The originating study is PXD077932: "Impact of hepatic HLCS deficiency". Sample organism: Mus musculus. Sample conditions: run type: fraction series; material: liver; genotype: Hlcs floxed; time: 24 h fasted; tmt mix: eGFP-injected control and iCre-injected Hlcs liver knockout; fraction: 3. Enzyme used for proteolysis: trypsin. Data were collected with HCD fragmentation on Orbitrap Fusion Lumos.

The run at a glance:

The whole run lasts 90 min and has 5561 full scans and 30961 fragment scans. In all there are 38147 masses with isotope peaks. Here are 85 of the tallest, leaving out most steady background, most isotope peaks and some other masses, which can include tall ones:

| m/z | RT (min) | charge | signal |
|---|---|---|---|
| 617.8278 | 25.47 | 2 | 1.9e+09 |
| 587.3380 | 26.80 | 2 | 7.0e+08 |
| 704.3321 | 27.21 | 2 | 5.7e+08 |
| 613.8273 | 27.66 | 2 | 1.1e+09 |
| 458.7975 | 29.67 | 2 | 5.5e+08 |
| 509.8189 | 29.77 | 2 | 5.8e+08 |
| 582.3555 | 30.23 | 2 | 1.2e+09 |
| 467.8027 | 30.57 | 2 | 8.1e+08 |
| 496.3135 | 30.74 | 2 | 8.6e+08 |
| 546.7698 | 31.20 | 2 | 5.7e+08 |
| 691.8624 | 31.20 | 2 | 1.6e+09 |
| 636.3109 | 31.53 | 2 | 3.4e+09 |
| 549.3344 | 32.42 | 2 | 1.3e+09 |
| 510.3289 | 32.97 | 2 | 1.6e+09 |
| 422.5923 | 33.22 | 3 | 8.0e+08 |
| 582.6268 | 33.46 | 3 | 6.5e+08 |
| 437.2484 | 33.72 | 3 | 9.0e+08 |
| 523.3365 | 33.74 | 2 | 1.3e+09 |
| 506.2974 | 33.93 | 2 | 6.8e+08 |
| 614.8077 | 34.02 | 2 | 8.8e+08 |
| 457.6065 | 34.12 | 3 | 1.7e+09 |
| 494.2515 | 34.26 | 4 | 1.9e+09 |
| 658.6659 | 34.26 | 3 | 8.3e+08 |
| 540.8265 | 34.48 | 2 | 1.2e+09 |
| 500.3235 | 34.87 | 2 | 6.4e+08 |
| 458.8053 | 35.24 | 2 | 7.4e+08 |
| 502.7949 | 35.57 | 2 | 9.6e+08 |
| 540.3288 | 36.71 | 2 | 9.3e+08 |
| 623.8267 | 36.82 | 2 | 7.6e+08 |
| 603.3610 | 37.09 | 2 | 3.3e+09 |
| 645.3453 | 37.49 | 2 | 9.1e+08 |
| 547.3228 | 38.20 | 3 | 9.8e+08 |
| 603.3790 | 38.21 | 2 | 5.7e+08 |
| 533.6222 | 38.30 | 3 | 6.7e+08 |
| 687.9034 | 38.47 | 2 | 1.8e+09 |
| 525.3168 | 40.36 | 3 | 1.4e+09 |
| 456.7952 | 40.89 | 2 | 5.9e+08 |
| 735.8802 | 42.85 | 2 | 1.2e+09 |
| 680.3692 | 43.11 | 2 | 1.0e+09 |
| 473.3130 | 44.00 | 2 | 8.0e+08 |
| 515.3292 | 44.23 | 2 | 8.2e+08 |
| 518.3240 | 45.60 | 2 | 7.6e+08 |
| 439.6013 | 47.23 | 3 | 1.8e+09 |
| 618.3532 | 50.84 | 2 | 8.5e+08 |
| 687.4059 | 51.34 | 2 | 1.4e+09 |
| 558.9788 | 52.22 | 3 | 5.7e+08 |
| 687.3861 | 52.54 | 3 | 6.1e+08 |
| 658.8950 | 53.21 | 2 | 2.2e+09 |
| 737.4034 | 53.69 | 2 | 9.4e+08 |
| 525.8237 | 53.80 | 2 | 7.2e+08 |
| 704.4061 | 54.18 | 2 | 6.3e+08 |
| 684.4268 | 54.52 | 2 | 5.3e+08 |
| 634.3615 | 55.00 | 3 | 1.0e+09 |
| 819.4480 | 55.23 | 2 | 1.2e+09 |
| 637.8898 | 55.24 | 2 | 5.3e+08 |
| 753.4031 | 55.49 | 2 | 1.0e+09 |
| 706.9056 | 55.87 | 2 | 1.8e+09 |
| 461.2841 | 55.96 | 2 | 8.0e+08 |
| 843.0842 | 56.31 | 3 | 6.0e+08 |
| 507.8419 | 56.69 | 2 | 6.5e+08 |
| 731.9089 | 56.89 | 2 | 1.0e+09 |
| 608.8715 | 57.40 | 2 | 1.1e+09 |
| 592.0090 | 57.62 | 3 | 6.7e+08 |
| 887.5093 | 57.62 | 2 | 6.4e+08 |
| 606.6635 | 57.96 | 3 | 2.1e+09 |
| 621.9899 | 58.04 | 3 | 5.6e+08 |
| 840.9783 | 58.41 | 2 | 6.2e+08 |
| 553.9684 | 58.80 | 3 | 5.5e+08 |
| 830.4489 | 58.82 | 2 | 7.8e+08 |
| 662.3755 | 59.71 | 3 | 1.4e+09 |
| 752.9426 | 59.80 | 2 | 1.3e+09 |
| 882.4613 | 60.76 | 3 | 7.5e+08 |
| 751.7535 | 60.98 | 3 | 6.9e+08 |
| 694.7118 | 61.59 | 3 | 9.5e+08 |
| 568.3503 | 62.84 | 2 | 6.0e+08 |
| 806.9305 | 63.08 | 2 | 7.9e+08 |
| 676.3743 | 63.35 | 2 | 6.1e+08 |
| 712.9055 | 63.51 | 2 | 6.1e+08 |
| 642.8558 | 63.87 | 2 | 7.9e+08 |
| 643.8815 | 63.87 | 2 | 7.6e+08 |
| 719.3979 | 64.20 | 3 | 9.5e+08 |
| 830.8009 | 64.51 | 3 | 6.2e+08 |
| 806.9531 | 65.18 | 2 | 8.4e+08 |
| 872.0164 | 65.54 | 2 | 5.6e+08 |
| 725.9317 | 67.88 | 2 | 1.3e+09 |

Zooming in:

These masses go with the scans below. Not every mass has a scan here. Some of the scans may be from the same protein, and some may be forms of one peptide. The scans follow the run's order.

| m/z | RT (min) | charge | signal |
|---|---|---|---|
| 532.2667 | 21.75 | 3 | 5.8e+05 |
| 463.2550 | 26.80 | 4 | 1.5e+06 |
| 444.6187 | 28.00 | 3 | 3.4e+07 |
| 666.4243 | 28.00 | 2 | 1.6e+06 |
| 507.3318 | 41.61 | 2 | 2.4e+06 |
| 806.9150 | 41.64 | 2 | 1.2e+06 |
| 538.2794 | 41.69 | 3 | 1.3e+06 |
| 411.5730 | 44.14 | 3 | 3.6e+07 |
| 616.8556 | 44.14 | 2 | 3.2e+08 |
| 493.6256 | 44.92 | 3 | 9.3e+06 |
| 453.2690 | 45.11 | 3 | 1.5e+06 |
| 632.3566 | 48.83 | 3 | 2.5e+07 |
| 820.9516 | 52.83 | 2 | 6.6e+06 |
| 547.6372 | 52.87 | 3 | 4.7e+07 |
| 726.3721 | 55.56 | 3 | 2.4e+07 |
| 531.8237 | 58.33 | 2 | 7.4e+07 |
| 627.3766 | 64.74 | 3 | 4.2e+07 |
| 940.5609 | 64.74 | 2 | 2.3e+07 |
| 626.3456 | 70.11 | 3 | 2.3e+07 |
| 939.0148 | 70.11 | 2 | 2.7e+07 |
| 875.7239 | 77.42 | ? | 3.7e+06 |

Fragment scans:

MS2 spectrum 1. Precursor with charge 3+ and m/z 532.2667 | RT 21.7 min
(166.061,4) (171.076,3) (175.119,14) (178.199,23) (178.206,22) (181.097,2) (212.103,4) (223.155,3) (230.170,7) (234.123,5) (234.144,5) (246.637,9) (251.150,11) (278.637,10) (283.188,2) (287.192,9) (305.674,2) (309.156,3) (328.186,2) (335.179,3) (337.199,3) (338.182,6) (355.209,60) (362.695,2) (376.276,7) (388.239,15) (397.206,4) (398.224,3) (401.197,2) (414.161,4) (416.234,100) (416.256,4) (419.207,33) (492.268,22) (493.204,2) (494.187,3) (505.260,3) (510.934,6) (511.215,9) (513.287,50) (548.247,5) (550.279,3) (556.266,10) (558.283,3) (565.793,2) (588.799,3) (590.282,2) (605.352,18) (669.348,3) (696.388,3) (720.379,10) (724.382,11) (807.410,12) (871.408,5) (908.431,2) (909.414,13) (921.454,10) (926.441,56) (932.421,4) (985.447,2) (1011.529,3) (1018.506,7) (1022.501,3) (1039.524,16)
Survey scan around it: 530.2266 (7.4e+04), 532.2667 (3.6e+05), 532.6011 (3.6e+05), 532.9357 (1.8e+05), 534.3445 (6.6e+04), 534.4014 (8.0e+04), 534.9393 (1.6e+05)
Ranked matches:
1. (tmt)-GEPPNSDLHPM(ox)R, probability 99%
Assignments:
- y1, 175.119
- internal-PN, 212.103
- internal-LH-CO, 223.155
- tag ion, 230.170
- y4-CH4SO 2+, 246.637
- internal-LH, 251.150
- y4 2+, 278.637
- b1, 287.192
- internal-PPN, 309.156
- y5 2+, 335.179
- y3-CH4SO, 355.209
- a2, 388.239
- b2-H2O, 398.224
- y3-H2O, 401.197
- internal-PNSD, 414.161
- b2, 416.234
- y3, 419.207
- y4-CH4SO, 492.268
- p-CH4SO 3+, 510.934
- internal-PPNSD, 511.215
- b3, 513.287
- y4, 556.266
- y10-CH4SO 2+, 558.283
- b9 2+, 588.799
- y10 2+, 590.282
- y5-CH4SO, 605.352
- y5, 669.348
- a5, 696.388
- y6-CH4SO, 720.379
- b5, 724.382
- y7-CH4SO, 807.410
- y7, 871.408
- b7-H2O, 908.431
- b7-NH3, 909.414
- y8-CH4SO, 921.454
- b7, 926.441
- y8, 985.447
- a8, 1011.529
- y9-CH4SO, 1018.506
- b8-NH3, 1022.501
- b8, 1039.524

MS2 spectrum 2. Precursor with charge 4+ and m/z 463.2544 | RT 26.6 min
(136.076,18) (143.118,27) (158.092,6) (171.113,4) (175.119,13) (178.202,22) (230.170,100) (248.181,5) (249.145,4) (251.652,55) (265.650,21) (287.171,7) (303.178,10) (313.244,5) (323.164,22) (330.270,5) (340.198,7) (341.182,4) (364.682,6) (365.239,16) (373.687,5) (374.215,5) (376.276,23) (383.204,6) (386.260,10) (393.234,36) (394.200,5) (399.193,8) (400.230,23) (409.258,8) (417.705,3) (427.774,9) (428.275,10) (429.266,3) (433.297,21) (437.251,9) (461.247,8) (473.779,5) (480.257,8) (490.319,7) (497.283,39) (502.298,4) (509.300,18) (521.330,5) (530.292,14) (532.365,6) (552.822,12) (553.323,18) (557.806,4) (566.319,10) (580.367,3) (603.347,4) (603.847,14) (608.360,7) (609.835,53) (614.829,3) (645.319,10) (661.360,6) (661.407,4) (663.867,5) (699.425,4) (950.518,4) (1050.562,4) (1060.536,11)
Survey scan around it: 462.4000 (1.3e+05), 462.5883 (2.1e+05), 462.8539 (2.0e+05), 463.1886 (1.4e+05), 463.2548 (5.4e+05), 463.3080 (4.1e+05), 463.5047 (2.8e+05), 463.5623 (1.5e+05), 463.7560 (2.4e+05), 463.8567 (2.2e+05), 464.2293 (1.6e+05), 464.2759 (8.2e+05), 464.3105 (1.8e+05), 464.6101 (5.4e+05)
Ranked matches:
1. (tmt)-YHDTSYK(tmt)PPAGR, probability 99%
Assignments:
- immonium Y, 136.076
- y1-NH3, 158.092
- y1, 175.119
- tag ion, 230.170
- y5 2+, 249.145
- b2 2+, 265.650
- y3, 303.178
- b3 2+, 323.164
- b4-H2O 2+, 364.682
- a1, 365.239
- b4 2+, 373.687
- y4-NH3, 383.204
- b1, 393.234
- y4, 400.230
- y6 2+, 427.774
- y5-NH3, 480.257
- y5, 497.283
- a2, 502.298
- b2, 530.292
- y8 2+, 552.822
- y9 2+, 603.347
- internal-SYK(tmt), 608.360
- b3, 645.319

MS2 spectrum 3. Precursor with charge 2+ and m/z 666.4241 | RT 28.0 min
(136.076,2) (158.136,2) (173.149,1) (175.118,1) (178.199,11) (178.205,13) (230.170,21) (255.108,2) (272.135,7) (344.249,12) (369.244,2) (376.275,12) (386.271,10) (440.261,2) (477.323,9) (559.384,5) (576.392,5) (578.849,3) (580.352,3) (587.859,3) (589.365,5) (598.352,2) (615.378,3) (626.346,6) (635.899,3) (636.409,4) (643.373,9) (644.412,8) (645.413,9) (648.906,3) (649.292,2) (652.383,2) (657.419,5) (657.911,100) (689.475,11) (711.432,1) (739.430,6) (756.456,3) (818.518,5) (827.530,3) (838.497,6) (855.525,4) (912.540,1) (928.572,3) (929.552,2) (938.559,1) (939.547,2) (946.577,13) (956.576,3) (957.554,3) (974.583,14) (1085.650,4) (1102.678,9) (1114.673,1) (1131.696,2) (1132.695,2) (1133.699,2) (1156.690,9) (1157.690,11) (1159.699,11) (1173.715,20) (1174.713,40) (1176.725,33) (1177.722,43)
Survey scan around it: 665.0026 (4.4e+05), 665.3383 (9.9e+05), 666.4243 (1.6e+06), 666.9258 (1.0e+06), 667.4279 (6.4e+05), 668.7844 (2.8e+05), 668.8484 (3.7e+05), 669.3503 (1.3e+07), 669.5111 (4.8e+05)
Ranked matches:
1. (tmt)-RQELVTK(tmt), probability 99%
Assignments:
- tag ion, 230.170
- y1, 376.275
- b1, 386.271
- y2, 477.323
- y3, 576.392
- a3, 615.378
- b3-NH3, 626.346
- b3, 643.373
- p-H2O 2+, 657.419
- p-NH3 2+, 657.911
- y4, 689.475
- b4-NH3, 739.430
- b4, 756.456
- y5, 818.518
- a5, 827.530
- b5-NH3, 838.497
- b5, 855.525
- y6-H2O, 928.572
- y6-NH3, 929.552
- b6-H2O, 938.559
- b6-NH3, 939.547
- y6, 946.577
- b6, 956.576

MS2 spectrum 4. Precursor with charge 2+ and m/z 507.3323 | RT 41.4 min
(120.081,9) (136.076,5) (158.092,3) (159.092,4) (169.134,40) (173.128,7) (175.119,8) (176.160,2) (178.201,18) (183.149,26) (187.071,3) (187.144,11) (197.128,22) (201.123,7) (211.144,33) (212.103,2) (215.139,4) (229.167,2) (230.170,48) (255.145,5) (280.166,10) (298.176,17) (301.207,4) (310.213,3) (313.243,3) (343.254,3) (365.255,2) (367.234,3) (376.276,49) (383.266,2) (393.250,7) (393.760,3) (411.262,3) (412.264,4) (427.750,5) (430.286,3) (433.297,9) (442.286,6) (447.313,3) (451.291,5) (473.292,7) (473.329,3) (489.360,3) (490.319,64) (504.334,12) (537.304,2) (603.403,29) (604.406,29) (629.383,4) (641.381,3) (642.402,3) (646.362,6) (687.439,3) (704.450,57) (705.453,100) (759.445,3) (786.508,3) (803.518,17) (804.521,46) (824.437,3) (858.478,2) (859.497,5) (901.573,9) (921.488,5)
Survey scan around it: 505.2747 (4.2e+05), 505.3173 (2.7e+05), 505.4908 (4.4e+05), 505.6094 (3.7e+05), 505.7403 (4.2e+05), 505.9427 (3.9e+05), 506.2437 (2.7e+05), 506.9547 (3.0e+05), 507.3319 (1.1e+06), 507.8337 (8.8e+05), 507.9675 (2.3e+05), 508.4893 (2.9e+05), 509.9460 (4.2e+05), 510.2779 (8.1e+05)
Ranked matches:
1. LPVTINK(tmt), probability 98%
Assignments:
- a2, 183.149
- b2, 211.144
- tag ion, 230.170
- internal-PVT-H2O, 280.166
- internal-PVT, 298.176
- b3, 310.213
- y1, 376.276
- a4, 383.266
- b4-H2O, 393.250
- b4, 411.262
- y2-NH3, 473.292
- y2, 490.319
- y3, 603.403
- y4, 704.450
- y5, 803.518

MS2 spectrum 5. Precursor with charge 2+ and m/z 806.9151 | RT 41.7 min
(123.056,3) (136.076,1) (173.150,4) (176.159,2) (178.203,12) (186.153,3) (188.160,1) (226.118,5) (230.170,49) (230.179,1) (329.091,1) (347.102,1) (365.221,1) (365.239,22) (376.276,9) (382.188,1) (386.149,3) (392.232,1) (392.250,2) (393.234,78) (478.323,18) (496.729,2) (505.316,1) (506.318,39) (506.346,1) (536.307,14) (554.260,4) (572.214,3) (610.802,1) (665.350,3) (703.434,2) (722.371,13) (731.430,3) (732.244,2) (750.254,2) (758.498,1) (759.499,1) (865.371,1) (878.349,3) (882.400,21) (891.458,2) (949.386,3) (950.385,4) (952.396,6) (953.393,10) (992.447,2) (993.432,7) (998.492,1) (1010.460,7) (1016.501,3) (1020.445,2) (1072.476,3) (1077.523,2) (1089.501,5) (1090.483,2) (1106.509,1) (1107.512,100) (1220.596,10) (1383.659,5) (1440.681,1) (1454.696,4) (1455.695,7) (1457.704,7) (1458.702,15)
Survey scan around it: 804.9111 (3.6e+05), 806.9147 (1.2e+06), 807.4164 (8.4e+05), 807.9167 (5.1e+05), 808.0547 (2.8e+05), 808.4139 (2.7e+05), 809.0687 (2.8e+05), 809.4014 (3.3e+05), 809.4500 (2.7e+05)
Ranked matches:
1. (tmt)-YIPQC(cam)GEC(cam)K(tmt), probability 99%
Assignments:
- immonium Y, 136.076
- internal-PQ, 226.118
- tag ion, 230.170
- internal-C(cam)GE-H2O, 329.091
- internal-C(cam)GE, 347.102
- a1, 365.239
- y1, 376.276
- internal-PQC(cam), 386.149
- b1, 393.234
- a2, 478.323
- y6-H2O 2+, 496.729
- b2, 506.318
- y2, 536.307
- y7 2+, 554.260
- internal-PQC(cam)GE, 572.214
- y8 2+, 610.802
- y3, 665.350
- a4, 703.434
- y4, 722.371
- b4, 731.430
- internal-PQC(cam)GEC(cam), 732.244
- y5-NH3, 865.371
- y5, 882.400
- b5, 891.458
- y6-H2O, 992.447
- y6-NH3, 993.432
- y6, 1010.460
- b7, 1077.523
- y7-H2O, 1089.501
- y7-NH3, 1090.483
- y7, 1107.512
- y8, 1220.596

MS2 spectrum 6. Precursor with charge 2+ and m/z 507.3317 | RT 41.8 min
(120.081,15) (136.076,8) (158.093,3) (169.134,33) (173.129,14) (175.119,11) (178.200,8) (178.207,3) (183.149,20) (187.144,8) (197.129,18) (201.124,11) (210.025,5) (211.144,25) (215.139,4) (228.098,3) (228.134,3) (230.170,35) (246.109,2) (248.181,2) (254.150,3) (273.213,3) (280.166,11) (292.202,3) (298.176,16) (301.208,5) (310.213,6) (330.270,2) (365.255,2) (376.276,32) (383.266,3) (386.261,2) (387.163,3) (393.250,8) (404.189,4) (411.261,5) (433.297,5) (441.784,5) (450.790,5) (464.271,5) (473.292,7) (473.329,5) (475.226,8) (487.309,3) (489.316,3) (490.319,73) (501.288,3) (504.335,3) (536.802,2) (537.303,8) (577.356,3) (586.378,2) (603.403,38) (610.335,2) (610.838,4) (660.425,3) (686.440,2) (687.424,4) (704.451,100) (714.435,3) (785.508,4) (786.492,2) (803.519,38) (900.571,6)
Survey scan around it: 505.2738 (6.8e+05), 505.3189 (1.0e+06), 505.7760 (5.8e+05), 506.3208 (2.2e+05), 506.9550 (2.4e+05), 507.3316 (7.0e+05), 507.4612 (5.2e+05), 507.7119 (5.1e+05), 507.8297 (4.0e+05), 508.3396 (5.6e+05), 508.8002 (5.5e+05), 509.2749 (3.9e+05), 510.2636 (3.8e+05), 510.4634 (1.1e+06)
Same precursor as scan 4 and at about the same time. Shared peaks include that scan's b2, b3, b4, y1, y2, y3, y4 and y5.
Ranked matches:
1. LPVTINK(tmt), probability 99%
Assignments:
- internal-PV-CO, 169.134
- internal-VT-CO, 173.129
- a2, 183.149
- internal-TI-CO, 187.144
- internal-PV, 197.129
- internal-VT, 201.124
- b2, 211.144
- internal-TI, 215.139
- internal-IN, 228.134
- tag ion, 230.170
- internal-PVT-H2O, 280.166
- b3-H2O, 292.202
- internal-PVT, 298.176
- b3, 310.213
- y1, 376.276
- a4, 383.266
- b4-H2O, 393.250
- b4, 411.261
- y6-H2O 2+, 441.784
- y6 2+, 450.790
- y2-NH3, 473.292
- y2, 490.319
- y3-NH3, 586.378
- y3, 603.403
- y4-H2O, 686.440
- y4-NH3, 687.424
- y4, 704.451
- y5-H2O, 785.508
- y5-NH3, 786.492
- y5, 803.519
- y6, 900.571

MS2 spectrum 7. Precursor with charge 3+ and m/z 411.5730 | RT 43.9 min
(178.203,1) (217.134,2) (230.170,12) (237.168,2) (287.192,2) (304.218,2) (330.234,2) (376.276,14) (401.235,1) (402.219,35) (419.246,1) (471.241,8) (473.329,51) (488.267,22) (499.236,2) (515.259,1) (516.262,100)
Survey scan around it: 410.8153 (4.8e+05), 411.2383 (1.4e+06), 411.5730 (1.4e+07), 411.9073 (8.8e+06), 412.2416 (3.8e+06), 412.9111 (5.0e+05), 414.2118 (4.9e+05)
Ranked matches:
1. (tmt)-GDNPFPK(tmt), probability 98%
Assignments:
- tag ion, 230.170
- y2 2+, 237.168
- b1, 287.192
- y1, 376.276
- b2, 402.219
- y2, 473.329
- a3, 488.267
- b3-NH3, 499.236
- b3, 516.262

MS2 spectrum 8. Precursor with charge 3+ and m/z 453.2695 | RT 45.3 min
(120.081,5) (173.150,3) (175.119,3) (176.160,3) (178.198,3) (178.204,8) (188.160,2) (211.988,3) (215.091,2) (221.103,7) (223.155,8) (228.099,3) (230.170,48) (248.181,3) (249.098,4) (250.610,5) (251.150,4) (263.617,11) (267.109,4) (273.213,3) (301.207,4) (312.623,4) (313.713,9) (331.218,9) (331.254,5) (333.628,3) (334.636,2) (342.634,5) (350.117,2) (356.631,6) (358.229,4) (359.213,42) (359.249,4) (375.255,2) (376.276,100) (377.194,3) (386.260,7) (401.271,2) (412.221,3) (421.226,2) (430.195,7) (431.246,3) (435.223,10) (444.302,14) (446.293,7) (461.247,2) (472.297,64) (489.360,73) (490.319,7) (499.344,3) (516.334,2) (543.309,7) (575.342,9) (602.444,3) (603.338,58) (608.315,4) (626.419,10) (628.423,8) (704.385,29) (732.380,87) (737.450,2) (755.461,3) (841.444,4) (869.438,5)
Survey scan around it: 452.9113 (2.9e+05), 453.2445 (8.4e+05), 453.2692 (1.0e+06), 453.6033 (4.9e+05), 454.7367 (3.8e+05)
Ranked matches:
1. (tmt)-EIMEHIK(tmt), probability 50%
2. (tmt)-ELMEHLK(tmt), probability 50%
Leucine and isoleucine cannot be told apart here.
Assignments, assuming the first:
- internal-HI-CO, 223.155
- tag ion, 230.170
- internal-EH-H2O, 249.098
- internal-HI, 251.150
- internal-EH, 267.109
- y3 2+, 313.713
- a1, 331.218
- b1, 359.213
- y1-NH3, 359.249
- y1, 376.276
- b5 2+, 435.223
- a2, 444.302
- b2, 472.297
- y2, 489.360
- a3, 575.342
- b3, 603.338
- y3, 626.419
- a4, 704.385
- b4, 732.380
- y4-H2O, 737.450
- y4, 755.461
- a5, 841.444
- b5, 869.438

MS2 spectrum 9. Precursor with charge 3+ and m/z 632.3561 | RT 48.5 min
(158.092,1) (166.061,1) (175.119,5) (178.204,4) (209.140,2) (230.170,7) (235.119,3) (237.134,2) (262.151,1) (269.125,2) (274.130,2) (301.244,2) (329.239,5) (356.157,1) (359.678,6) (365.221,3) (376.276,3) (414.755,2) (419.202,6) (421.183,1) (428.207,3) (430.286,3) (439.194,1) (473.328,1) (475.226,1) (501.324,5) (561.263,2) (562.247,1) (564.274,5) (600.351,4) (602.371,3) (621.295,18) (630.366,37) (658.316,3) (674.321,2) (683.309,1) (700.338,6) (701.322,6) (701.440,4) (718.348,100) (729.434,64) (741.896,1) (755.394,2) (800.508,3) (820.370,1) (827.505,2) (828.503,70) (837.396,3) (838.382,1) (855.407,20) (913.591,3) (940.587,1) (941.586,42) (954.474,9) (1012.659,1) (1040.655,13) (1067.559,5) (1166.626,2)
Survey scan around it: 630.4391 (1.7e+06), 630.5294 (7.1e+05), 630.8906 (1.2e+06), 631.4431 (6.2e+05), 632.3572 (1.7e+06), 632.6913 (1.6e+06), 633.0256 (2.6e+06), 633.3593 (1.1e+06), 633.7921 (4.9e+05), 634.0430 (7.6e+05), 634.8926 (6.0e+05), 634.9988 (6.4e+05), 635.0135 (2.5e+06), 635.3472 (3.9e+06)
Ranked matches:
1. (tmt)-VTAEVVLVHPGGGSTSR, probability 99%
Assignments:
- y1-NH3, 158.092
- y1, 175.119
- internal-VH-CO, 209.140
- tag ion, 230.170
- internal-HP, 235.119
- internal-VH, 237.134
- y2, 262.151
- internal-PGGG, 269.125
- y6-NH3 2+, 274.130
- a1, 301.244
- b1, 329.239
- internal-PGGGS, 356.157
- y8 2+, 359.678
- y9-H2O 2+, 419.202
- y9 2+, 428.207
- b2, 430.286
- a3, 473.328
- b3, 501.324
- y6, 564.274
- a4, 602.371
- y7, 621.295
- b4, 630.366
- y8-H2O, 700.338
- y8-NH3, 701.322
- a5, 701.440
- y8, 718.348
- b5, 729.434
- a6, 800.508
- b6, 828.503
- y9-H2O, 837.396
- y9-NH3, 838.382
- y9, 855.407
- a7, 913.591
- b7, 941.586
- y10, 954.474
- a8, 1012.659
- b8, 1040.655
- y11, 1067.559
- y12, 1166.626

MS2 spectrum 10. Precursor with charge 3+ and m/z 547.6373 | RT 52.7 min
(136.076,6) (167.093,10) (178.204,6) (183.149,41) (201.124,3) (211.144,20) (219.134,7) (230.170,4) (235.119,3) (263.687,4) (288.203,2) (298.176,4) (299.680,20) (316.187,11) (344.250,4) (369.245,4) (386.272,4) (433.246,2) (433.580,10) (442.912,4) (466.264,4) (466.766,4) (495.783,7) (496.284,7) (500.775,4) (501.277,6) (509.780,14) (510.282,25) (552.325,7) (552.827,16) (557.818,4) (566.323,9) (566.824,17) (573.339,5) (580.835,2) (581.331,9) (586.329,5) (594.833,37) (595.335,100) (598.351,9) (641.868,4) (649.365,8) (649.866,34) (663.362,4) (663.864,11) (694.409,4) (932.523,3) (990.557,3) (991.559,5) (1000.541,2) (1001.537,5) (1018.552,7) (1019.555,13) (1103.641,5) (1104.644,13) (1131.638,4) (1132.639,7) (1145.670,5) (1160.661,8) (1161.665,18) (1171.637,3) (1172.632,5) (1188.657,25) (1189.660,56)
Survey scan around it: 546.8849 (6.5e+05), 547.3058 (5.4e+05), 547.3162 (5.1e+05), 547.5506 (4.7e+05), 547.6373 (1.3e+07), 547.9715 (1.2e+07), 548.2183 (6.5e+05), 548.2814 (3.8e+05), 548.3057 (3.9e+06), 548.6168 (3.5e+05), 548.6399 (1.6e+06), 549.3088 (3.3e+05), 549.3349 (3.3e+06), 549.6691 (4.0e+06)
Ranked matches:
1. (tmt)-RPDLYGSLGHPLS, probability 99%
Assignments:
- immonium Y, 136.076
- y2-H2O, 201.124
- y2, 219.134
- tag ion, 230.170
- y3-H2O, 298.176
- b3 2+, 299.680
- y3, 316.187
- b1, 386.272
- b6 2+, 466.264
- b6 2+ isotope, 466.766
- b7-H2O 2+, 500.775
- b7 2+, 509.780
- b8 2+, 566.323
- b3-NH3, 581.331
- b9 2+, 594.833
- b3, 598.351
- b10 2+, 663.362
- b4-NH3, 694.409
- a7, 990.557
- b7-H2O, 1000.541
- b7, 1018.552
- a8, 1103.641
- b8, 1131.638
- a9, 1160.661
- b9-NH3, 1171.637
- b9, 1188.657

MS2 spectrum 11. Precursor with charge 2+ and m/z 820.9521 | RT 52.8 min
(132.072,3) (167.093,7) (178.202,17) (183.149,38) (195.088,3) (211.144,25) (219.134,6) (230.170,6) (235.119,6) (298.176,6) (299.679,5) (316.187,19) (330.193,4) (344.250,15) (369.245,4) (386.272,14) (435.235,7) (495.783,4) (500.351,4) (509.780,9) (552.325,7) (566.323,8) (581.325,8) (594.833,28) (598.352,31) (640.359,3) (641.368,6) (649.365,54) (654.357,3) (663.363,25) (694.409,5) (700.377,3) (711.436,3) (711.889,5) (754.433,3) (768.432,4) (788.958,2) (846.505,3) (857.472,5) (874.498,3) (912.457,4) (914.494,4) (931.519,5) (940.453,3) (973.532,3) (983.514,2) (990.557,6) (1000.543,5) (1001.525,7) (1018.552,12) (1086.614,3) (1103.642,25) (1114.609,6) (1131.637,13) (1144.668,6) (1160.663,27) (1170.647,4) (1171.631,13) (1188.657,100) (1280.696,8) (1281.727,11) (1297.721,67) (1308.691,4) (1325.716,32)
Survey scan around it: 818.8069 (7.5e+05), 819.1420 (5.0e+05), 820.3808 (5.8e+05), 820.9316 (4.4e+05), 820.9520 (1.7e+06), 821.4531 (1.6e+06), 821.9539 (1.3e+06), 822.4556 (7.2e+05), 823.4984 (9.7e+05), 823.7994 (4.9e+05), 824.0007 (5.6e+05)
Same neutral mass as scan 10, in a different charge state and at about the same time. Recurring here: scan 10's b7 2+, b8, b8 2+, b9, b9 2+, b10 2+, y2 and y3.
Ranked matches:
1. (tmt)-RPDLYGSLGHPLS, probability 99%
Assignments:
- internal-GH-CO, 167.093
- internal-PL-CO, 183.149
- internal-GH, 195.088
- internal-PL, 211.144
- y2, 219.134
- tag ion, 230.170
- internal-HP, 235.119
- y3-H2O, 298.176
- y3, 316.187
- b1, 386.272
- y4-H2O, 435.235
- b7 2+, 509.780
- b8 2+, 566.323
- b3-NH3, 581.325
- b9 2+, 594.833
- b3, 598.352
- b10-H2O 2+, 654.357
- b10 2+, 663.363
- b4-NH3, 694.409
- b4, 711.436
- b11 2+, 711.889
- b12 2+, 768.432
- a5, 846.505
- b5-NH3, 857.472
- b5, 874.498
- y9-H2O, 912.457
- b6-NH3, 914.494
- b6, 931.519
- a7, 990.557
- b7-H2O, 1000.543
- b7-NH3, 1001.525
- b7, 1018.552
- a8, 1103.642
- b8-NH3, 1114.609
- b8, 1131.637
- a9, 1160.663
- b9-H2O, 1170.647
- b9-NH3, 1171.631
- b9, 1188.657
- a10, 1297.721
- b10-NH3, 1308.691
- b10, 1325.716

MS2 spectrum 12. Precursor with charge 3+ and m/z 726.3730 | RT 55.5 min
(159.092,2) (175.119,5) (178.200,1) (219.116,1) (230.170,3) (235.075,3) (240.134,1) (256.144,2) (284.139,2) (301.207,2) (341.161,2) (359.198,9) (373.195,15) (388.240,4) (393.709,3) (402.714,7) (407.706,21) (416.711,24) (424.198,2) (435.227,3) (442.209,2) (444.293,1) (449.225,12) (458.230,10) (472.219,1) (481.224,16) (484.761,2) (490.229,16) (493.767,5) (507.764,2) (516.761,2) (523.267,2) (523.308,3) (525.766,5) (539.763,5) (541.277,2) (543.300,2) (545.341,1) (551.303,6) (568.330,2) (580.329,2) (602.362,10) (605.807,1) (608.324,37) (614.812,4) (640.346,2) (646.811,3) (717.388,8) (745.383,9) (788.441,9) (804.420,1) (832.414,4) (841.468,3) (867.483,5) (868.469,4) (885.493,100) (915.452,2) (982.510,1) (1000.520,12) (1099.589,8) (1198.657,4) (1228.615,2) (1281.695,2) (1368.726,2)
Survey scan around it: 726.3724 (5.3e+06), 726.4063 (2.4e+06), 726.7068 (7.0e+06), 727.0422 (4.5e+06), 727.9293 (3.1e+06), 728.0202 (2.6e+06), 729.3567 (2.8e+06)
Ranked matches:
1. (tmt)-ASYGHSM(ox)VVDPWGTVVAR, probability 99%
Assignments:
- immonium W, 159.092
- y1, 175.119
- tag ion, 230.170
- internal-SM(ox), 235.075
- internal-PW-CO, 256.144
- internal-PW, 284.139
- b1, 301.207
- internal-PWG, 341.161
- b5 2+, 373.195
- b2, 388.240
- b6-H2O 2+, 407.706
- b6 2+, 416.711
- internal-PWGT, 442.209
- y4, 444.293
- b7-H2O 2+, 481.224
- b7 2+, 490.229
- a3, 523.308
- b8 2+, 539.763
- internal-PWGTV, 541.277
- y5, 545.341
- b3, 551.303
- a4, 580.329
- y6, 602.362
- b4, 608.324
- internal-PWGTVV, 640.346
- b10 2+, 646.811
- a5, 717.388
- b5, 745.383
- y7, 788.441
- a6, 804.420
- b6, 832.414
- y8-H2O, 867.483
- y8-NH3, 868.469
- y8, 885.493
- b7-CH4SO, 915.452
- y9-H2O, 982.510
- y9, 1000.520
- y10, 1099.589
- y11, 1198.657
- b10-CH4SO, 1228.615
- y12-CH4SO, 1281.695
- y13-CH4SO, 1368.726

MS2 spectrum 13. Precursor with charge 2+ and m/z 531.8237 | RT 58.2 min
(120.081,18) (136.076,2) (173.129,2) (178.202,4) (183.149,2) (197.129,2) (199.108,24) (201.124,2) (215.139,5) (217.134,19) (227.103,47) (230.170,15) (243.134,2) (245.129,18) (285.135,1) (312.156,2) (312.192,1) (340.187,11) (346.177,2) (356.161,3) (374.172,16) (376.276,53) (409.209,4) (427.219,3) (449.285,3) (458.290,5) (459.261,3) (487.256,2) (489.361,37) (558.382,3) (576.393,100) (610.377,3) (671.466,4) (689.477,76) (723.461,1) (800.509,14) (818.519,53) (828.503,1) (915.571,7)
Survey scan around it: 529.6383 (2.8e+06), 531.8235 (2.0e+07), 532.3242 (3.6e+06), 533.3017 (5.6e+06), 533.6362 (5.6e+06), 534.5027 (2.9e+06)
Ranked matches:
1. FPELSLK(tmt), probability 99%
Assignments:
- immonium F, 120.081
- internal-LS-CO, 173.129
- internal-PE-CO, 199.108
- internal-LS, 201.124
- internal-EL-CO, 215.139
- a2, 217.134
- internal-PE, 227.103
- tag ion, 230.170
- internal-EL, 243.134
- b2, 245.129
- internal-PEL, 340.187
- a3, 346.177
- b3-H2O, 356.161
- b3, 374.172
- y1, 376.276
- internal-PELS, 427.219
- y6-H2O 2+, 449.285
- y6 2+, 458.290
- a4, 459.261
- b4, 487.256
- y2, 489.361
- y3-H2O, 558.382
- y3, 576.393
- y4-H2O, 671.466
- y4, 689.477
- y5-H2O, 800.509
- y5, 818.519
- y6, 915.571

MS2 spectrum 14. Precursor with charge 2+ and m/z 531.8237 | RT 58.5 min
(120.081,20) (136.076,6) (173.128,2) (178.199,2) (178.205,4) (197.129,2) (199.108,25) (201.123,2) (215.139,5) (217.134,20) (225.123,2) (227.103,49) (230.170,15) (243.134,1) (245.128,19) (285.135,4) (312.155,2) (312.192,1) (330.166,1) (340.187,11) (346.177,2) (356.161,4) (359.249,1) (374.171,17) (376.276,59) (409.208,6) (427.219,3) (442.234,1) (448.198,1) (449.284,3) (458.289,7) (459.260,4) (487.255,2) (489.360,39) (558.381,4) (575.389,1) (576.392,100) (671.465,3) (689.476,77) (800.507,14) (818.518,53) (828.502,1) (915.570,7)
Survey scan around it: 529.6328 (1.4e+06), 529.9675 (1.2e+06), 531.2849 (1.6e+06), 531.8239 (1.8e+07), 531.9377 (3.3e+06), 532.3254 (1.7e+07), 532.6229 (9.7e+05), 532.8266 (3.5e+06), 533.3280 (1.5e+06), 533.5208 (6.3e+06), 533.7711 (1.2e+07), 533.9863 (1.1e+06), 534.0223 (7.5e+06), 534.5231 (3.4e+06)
Same precursor as scan 13 and at about the same time. Recurring here: scan 13's b4, y1, y2, y3, y4, y5, y6 and y6 2+.
Ranked matches:
1. FPELSLK(tmt), probability 99%
Assignments:
- immonium F, 120.081
- internal-LS-CO, 173.128
- internal-PE-CO, 199.108
- internal-LS, 201.123
- internal-EL-CO, 215.139
- a2, 217.134
- internal-EL-H2O, 225.123
- internal-PE, 227.103
- tag ion, 230.170
- internal-EL, 243.134
- b2, 245.128
- internal-ELS-H2O, 312.155
- internal-ELS, 330.166
- internal-PEL, 340.187
- a3, 346.177
- b3-H2O, 356.161
- y1-NH3, 359.249
- b3, 374.171
- y1, 376.276
- internal-PELS, 427.219
- y6-H2O 2+, 449.284
- y6 2+, 458.289
- a4, 459.260
- b4, 487.255
- y2, 489.360
- y3-H2O, 558.381
- y3, 576.392
- y4-H2O, 671.465
- y4, 689.476
- y5-H2O, 800.507
- y5, 818.518
- y6, 915.570

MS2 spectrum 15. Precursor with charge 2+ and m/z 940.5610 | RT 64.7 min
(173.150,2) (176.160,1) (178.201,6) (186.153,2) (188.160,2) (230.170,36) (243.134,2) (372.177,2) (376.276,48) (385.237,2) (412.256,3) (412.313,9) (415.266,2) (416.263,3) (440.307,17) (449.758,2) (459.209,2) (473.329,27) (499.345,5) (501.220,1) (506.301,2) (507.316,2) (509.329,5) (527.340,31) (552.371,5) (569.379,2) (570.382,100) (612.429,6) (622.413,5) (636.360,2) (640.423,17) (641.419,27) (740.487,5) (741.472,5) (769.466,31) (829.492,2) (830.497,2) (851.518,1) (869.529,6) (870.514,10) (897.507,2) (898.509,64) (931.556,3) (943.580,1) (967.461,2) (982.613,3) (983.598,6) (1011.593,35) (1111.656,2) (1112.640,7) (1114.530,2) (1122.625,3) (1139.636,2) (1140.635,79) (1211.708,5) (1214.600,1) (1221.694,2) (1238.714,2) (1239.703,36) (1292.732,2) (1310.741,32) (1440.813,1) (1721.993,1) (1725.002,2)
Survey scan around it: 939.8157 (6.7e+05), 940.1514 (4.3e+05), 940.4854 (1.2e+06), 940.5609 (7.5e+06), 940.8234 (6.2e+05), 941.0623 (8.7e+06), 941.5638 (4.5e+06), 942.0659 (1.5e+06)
Ranked matches:
1. (tmt)-PLSIEEIEVAPPK(tmt), probability 99%
Assignments:
- tag ion, 230.170
- internal-IE, 243.134
- internal-IEE, 372.177
- y1, 376.276
- a2, 412.313
- b2, 440.307
- internal-SIEE, 459.209
- y2, 473.329
- a3, 499.345
- internal-EEIE, 501.220
- b3-H2O, 509.329
- b3, 527.340
- y3-H2O, 552.371
- y3, 570.382
- a4, 612.429
- b4-H2O, 622.413
- b4, 640.423
- y4, 641.419
- y5, 740.487
- a5, 741.472
- b5, 769.466
- y6-H2O, 851.518
- y6, 869.529
- a6, 870.514
- b6, 898.509
- p-H2O 2+, 931.556
- y7, 982.613
- a7, 983.598
- b7, 1011.593
- y8, 1111.656
- a8, 1112.640
- b8-H2O, 1122.625
- b8, 1140.635
- a9, 1211.708
- b9-H2O, 1221.694
- b9, 1239.703
- b10-H2O, 1292.732
- b10, 1310.741
- y11, 1440.813

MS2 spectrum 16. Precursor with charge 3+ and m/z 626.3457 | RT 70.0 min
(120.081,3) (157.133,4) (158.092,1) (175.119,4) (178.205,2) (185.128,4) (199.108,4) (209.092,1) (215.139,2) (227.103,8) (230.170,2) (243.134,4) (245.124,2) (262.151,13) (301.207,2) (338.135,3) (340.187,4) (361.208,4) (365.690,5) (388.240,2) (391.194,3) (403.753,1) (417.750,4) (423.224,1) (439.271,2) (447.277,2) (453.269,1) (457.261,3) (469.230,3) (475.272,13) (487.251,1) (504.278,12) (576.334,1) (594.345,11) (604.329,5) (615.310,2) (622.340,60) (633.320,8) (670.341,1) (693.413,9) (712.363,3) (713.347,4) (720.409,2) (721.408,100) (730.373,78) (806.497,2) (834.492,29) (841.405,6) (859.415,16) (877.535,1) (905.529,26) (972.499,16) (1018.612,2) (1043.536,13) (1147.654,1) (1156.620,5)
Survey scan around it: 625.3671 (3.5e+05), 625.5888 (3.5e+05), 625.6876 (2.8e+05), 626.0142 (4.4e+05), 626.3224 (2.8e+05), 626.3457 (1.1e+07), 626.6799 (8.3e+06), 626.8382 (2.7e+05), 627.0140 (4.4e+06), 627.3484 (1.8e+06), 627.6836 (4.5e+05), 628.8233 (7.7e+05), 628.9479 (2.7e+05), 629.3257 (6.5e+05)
Ranked matches:
1. (tmt)-ASSFVLALEPELESR, probability 99%
Assignments:
- immonium F, 120.081
- internal-LA-CO, 157.133
- y1-NH3, 158.092
- y1, 175.119
- internal-LA, 185.128
- internal-EP-CO, 199.108
- internal-EP-H2O, 209.092
- internal-LE-CO, 215.139
- internal-EP, 227.103
- tag ion, 230.170
- internal-LE, 243.134
- y2-NH3, 245.124
- y2, 262.151
- b1, 301.207
- internal-LEP, 340.187
- y6 2+, 365.690
- b2, 388.240
- y3, 391.194
- a3, 447.277
- b3-H2O, 457.261
- internal-LEPE, 469.230
- b3, 475.272
- y4-NH3, 487.251
- y4, 504.278
- a4, 594.345
- b4-H2O, 604.329
- y5-H2O, 615.310
- b4, 622.340
- y5, 633.320
- a5, 693.413
- y6-H2O, 712.363
- y6-NH3, 713.347
- b5, 721.408
- y6, 730.373
- a6, 806.497
- b6, 834.492
- y7-H2O, 841.405
- y7, 859.415
- a7, 877.535
- b7, 905.529
- y8, 972.499
- b8, 1018.612
- y9, 1043.536
- b9, 1147.654
- y10, 1156.620

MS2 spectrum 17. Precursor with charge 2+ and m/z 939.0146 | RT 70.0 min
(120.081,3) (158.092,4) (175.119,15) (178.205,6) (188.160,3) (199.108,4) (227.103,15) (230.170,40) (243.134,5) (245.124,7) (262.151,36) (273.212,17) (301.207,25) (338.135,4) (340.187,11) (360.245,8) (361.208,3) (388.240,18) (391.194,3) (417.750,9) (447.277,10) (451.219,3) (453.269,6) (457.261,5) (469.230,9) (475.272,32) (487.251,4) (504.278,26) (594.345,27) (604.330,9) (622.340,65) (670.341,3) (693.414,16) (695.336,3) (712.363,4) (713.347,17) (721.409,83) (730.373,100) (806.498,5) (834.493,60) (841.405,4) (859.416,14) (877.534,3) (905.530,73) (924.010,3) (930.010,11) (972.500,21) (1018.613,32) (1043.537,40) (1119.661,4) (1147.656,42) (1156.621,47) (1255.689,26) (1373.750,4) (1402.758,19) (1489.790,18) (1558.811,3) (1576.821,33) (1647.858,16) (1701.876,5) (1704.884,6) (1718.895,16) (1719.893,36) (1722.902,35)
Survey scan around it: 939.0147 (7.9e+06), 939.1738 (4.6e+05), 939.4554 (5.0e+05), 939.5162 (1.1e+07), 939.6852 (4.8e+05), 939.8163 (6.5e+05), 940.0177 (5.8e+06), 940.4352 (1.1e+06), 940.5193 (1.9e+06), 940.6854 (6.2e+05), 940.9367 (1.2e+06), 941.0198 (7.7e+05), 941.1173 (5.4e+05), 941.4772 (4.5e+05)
Same neutral mass as scan 16, in a different charge state and at about the same time. The peaks in common include scan 16's y2, y3, y4, y6, y7, y8, y9 and y10.
Ranked matches:
1. (tmt)-ASSFVLALEPELESR, probability 99%
Assignments:
- immonium F, 120.081
- y1-NH3, 158.092
- y1, 175.119
- internal-EP-CO, 199.108
- internal-EP, 227.103
- tag ion, 230.170
- internal-LE, 243.134
- y2-NH3, 245.124
- y2, 262.151
- a1, 273.212
- b1, 301.207
- internal-LEP, 340.187
- a2, 360.245
- b2, 388.240
- y3, 391.194
- a3, 447.277
- b3-H2O, 457.261
- internal-LEPE, 469.230
- b3, 475.272
- y4-NH3, 487.251
- y4, 504.278
- a4, 594.345
- b4-H2O, 604.330
- b4, 622.340
- a5, 693.414
- y6-H2O, 712.363
- y6-NH3, 713.347
- b5, 721.409
- y6, 730.373
- a6, 806.498
- b6, 834.493
- y7-H2O, 841.405
- y7, 859.416
- a7, 877.534
- b7, 905.530
- p-H2O 2+, 930.010
- y8, 972.500
- b8, 1018.613
- y9, 1043.537
- a9, 1119.661
- b9, 1147.656
- y10, 1156.621
- y11, 1255.689
- b11, 1373.750
- y12, 1402.758
- y13, 1489.790
- y14-H2O, 1558.811
- y14, 1576.821

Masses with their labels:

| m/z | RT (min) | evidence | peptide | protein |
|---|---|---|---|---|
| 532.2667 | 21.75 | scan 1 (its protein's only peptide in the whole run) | (tmt)-GEPPNSDLHPM(ox)R | Stk25 (rests on one peptide) |
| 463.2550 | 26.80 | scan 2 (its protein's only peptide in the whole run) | (tmt)-YHDTSYK(tmt)PPAGR | Myorg (rests on one peptide) |
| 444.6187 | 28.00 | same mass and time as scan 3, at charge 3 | (tmt)-RQELVTK(tmt) | Rpn1 |
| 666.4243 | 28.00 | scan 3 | (tmt)-RQELVTK(tmt) | Rpn1 |
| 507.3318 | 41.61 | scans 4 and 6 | LPVTINK(tmt) | Ap2a1 |
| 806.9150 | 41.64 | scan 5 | (tmt)-YIPQC(cam)GEC(cam)K(tmt) | Adh5 |
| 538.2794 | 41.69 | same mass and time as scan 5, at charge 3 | (tmt)-YIPQC(cam)GEC(cam)K(tmt) | Adh5 |
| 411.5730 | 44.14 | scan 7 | (tmt)-GDNPFPK(tmt) | Akr1a1 |
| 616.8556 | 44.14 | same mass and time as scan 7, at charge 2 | (tmt)-GDNPFPK(tmt) | Akr1a1 |
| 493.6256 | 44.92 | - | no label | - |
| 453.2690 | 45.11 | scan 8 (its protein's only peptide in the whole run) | (tmt)-EIMEHIK(tmt) (I or L uncertain) | Mrps25 (or a close relative) (rests on one peptide) |
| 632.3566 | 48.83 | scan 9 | (tmt)-VTAEVVLVHPGGGSTSR | Rpn1 |
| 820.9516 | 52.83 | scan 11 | (tmt)-RPDLYGSLGHPLS | Nit1 |
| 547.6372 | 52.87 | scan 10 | (tmt)-RPDLYGSLGHPLS | Nit1 |
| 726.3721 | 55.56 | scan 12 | (tmt)-ASYGHSM(ox)VVDPWGTVVAR | Nit1 |
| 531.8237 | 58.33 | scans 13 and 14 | FPELSLK(tmt) | Nit1 |
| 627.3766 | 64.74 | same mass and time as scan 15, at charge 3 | (tmt)-PLSIEEIEVAPPK(tmt) | Adh5 |
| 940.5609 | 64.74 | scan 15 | (tmt)-PLSIEEIEVAPPK(tmt) | Adh5 |
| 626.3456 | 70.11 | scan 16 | (tmt)-ASSFVLALEPELESR | Rpn1 |
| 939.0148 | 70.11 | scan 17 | (tmt)-ASSFVLALEPELESR | Rpn1 |
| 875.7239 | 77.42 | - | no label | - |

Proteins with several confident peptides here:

- Scans 3, 9, 16 and 17: 3 peptides of Dolichyl-diphosphooligosaccharide--protein glycosyltransferase subunit 1 (Rpn1, Q91YQ5). These scans cover residues 50-81 and 594-600 of its 608 residues.
- Scans 5 and 15: 2 peptides of Alcohol dehydrogenase class-3 (Adh5, P28474). These scans cover residues 19-31 and 93-101 of its 374 residues.
- Scans 10, 11, 12, 13 and 14: 3 peptides of Deaminated glutathione amidase (Nit1, Q8VDK1). These scans cover residues 204-210, 263-280 and 311-323 of its 323 residues.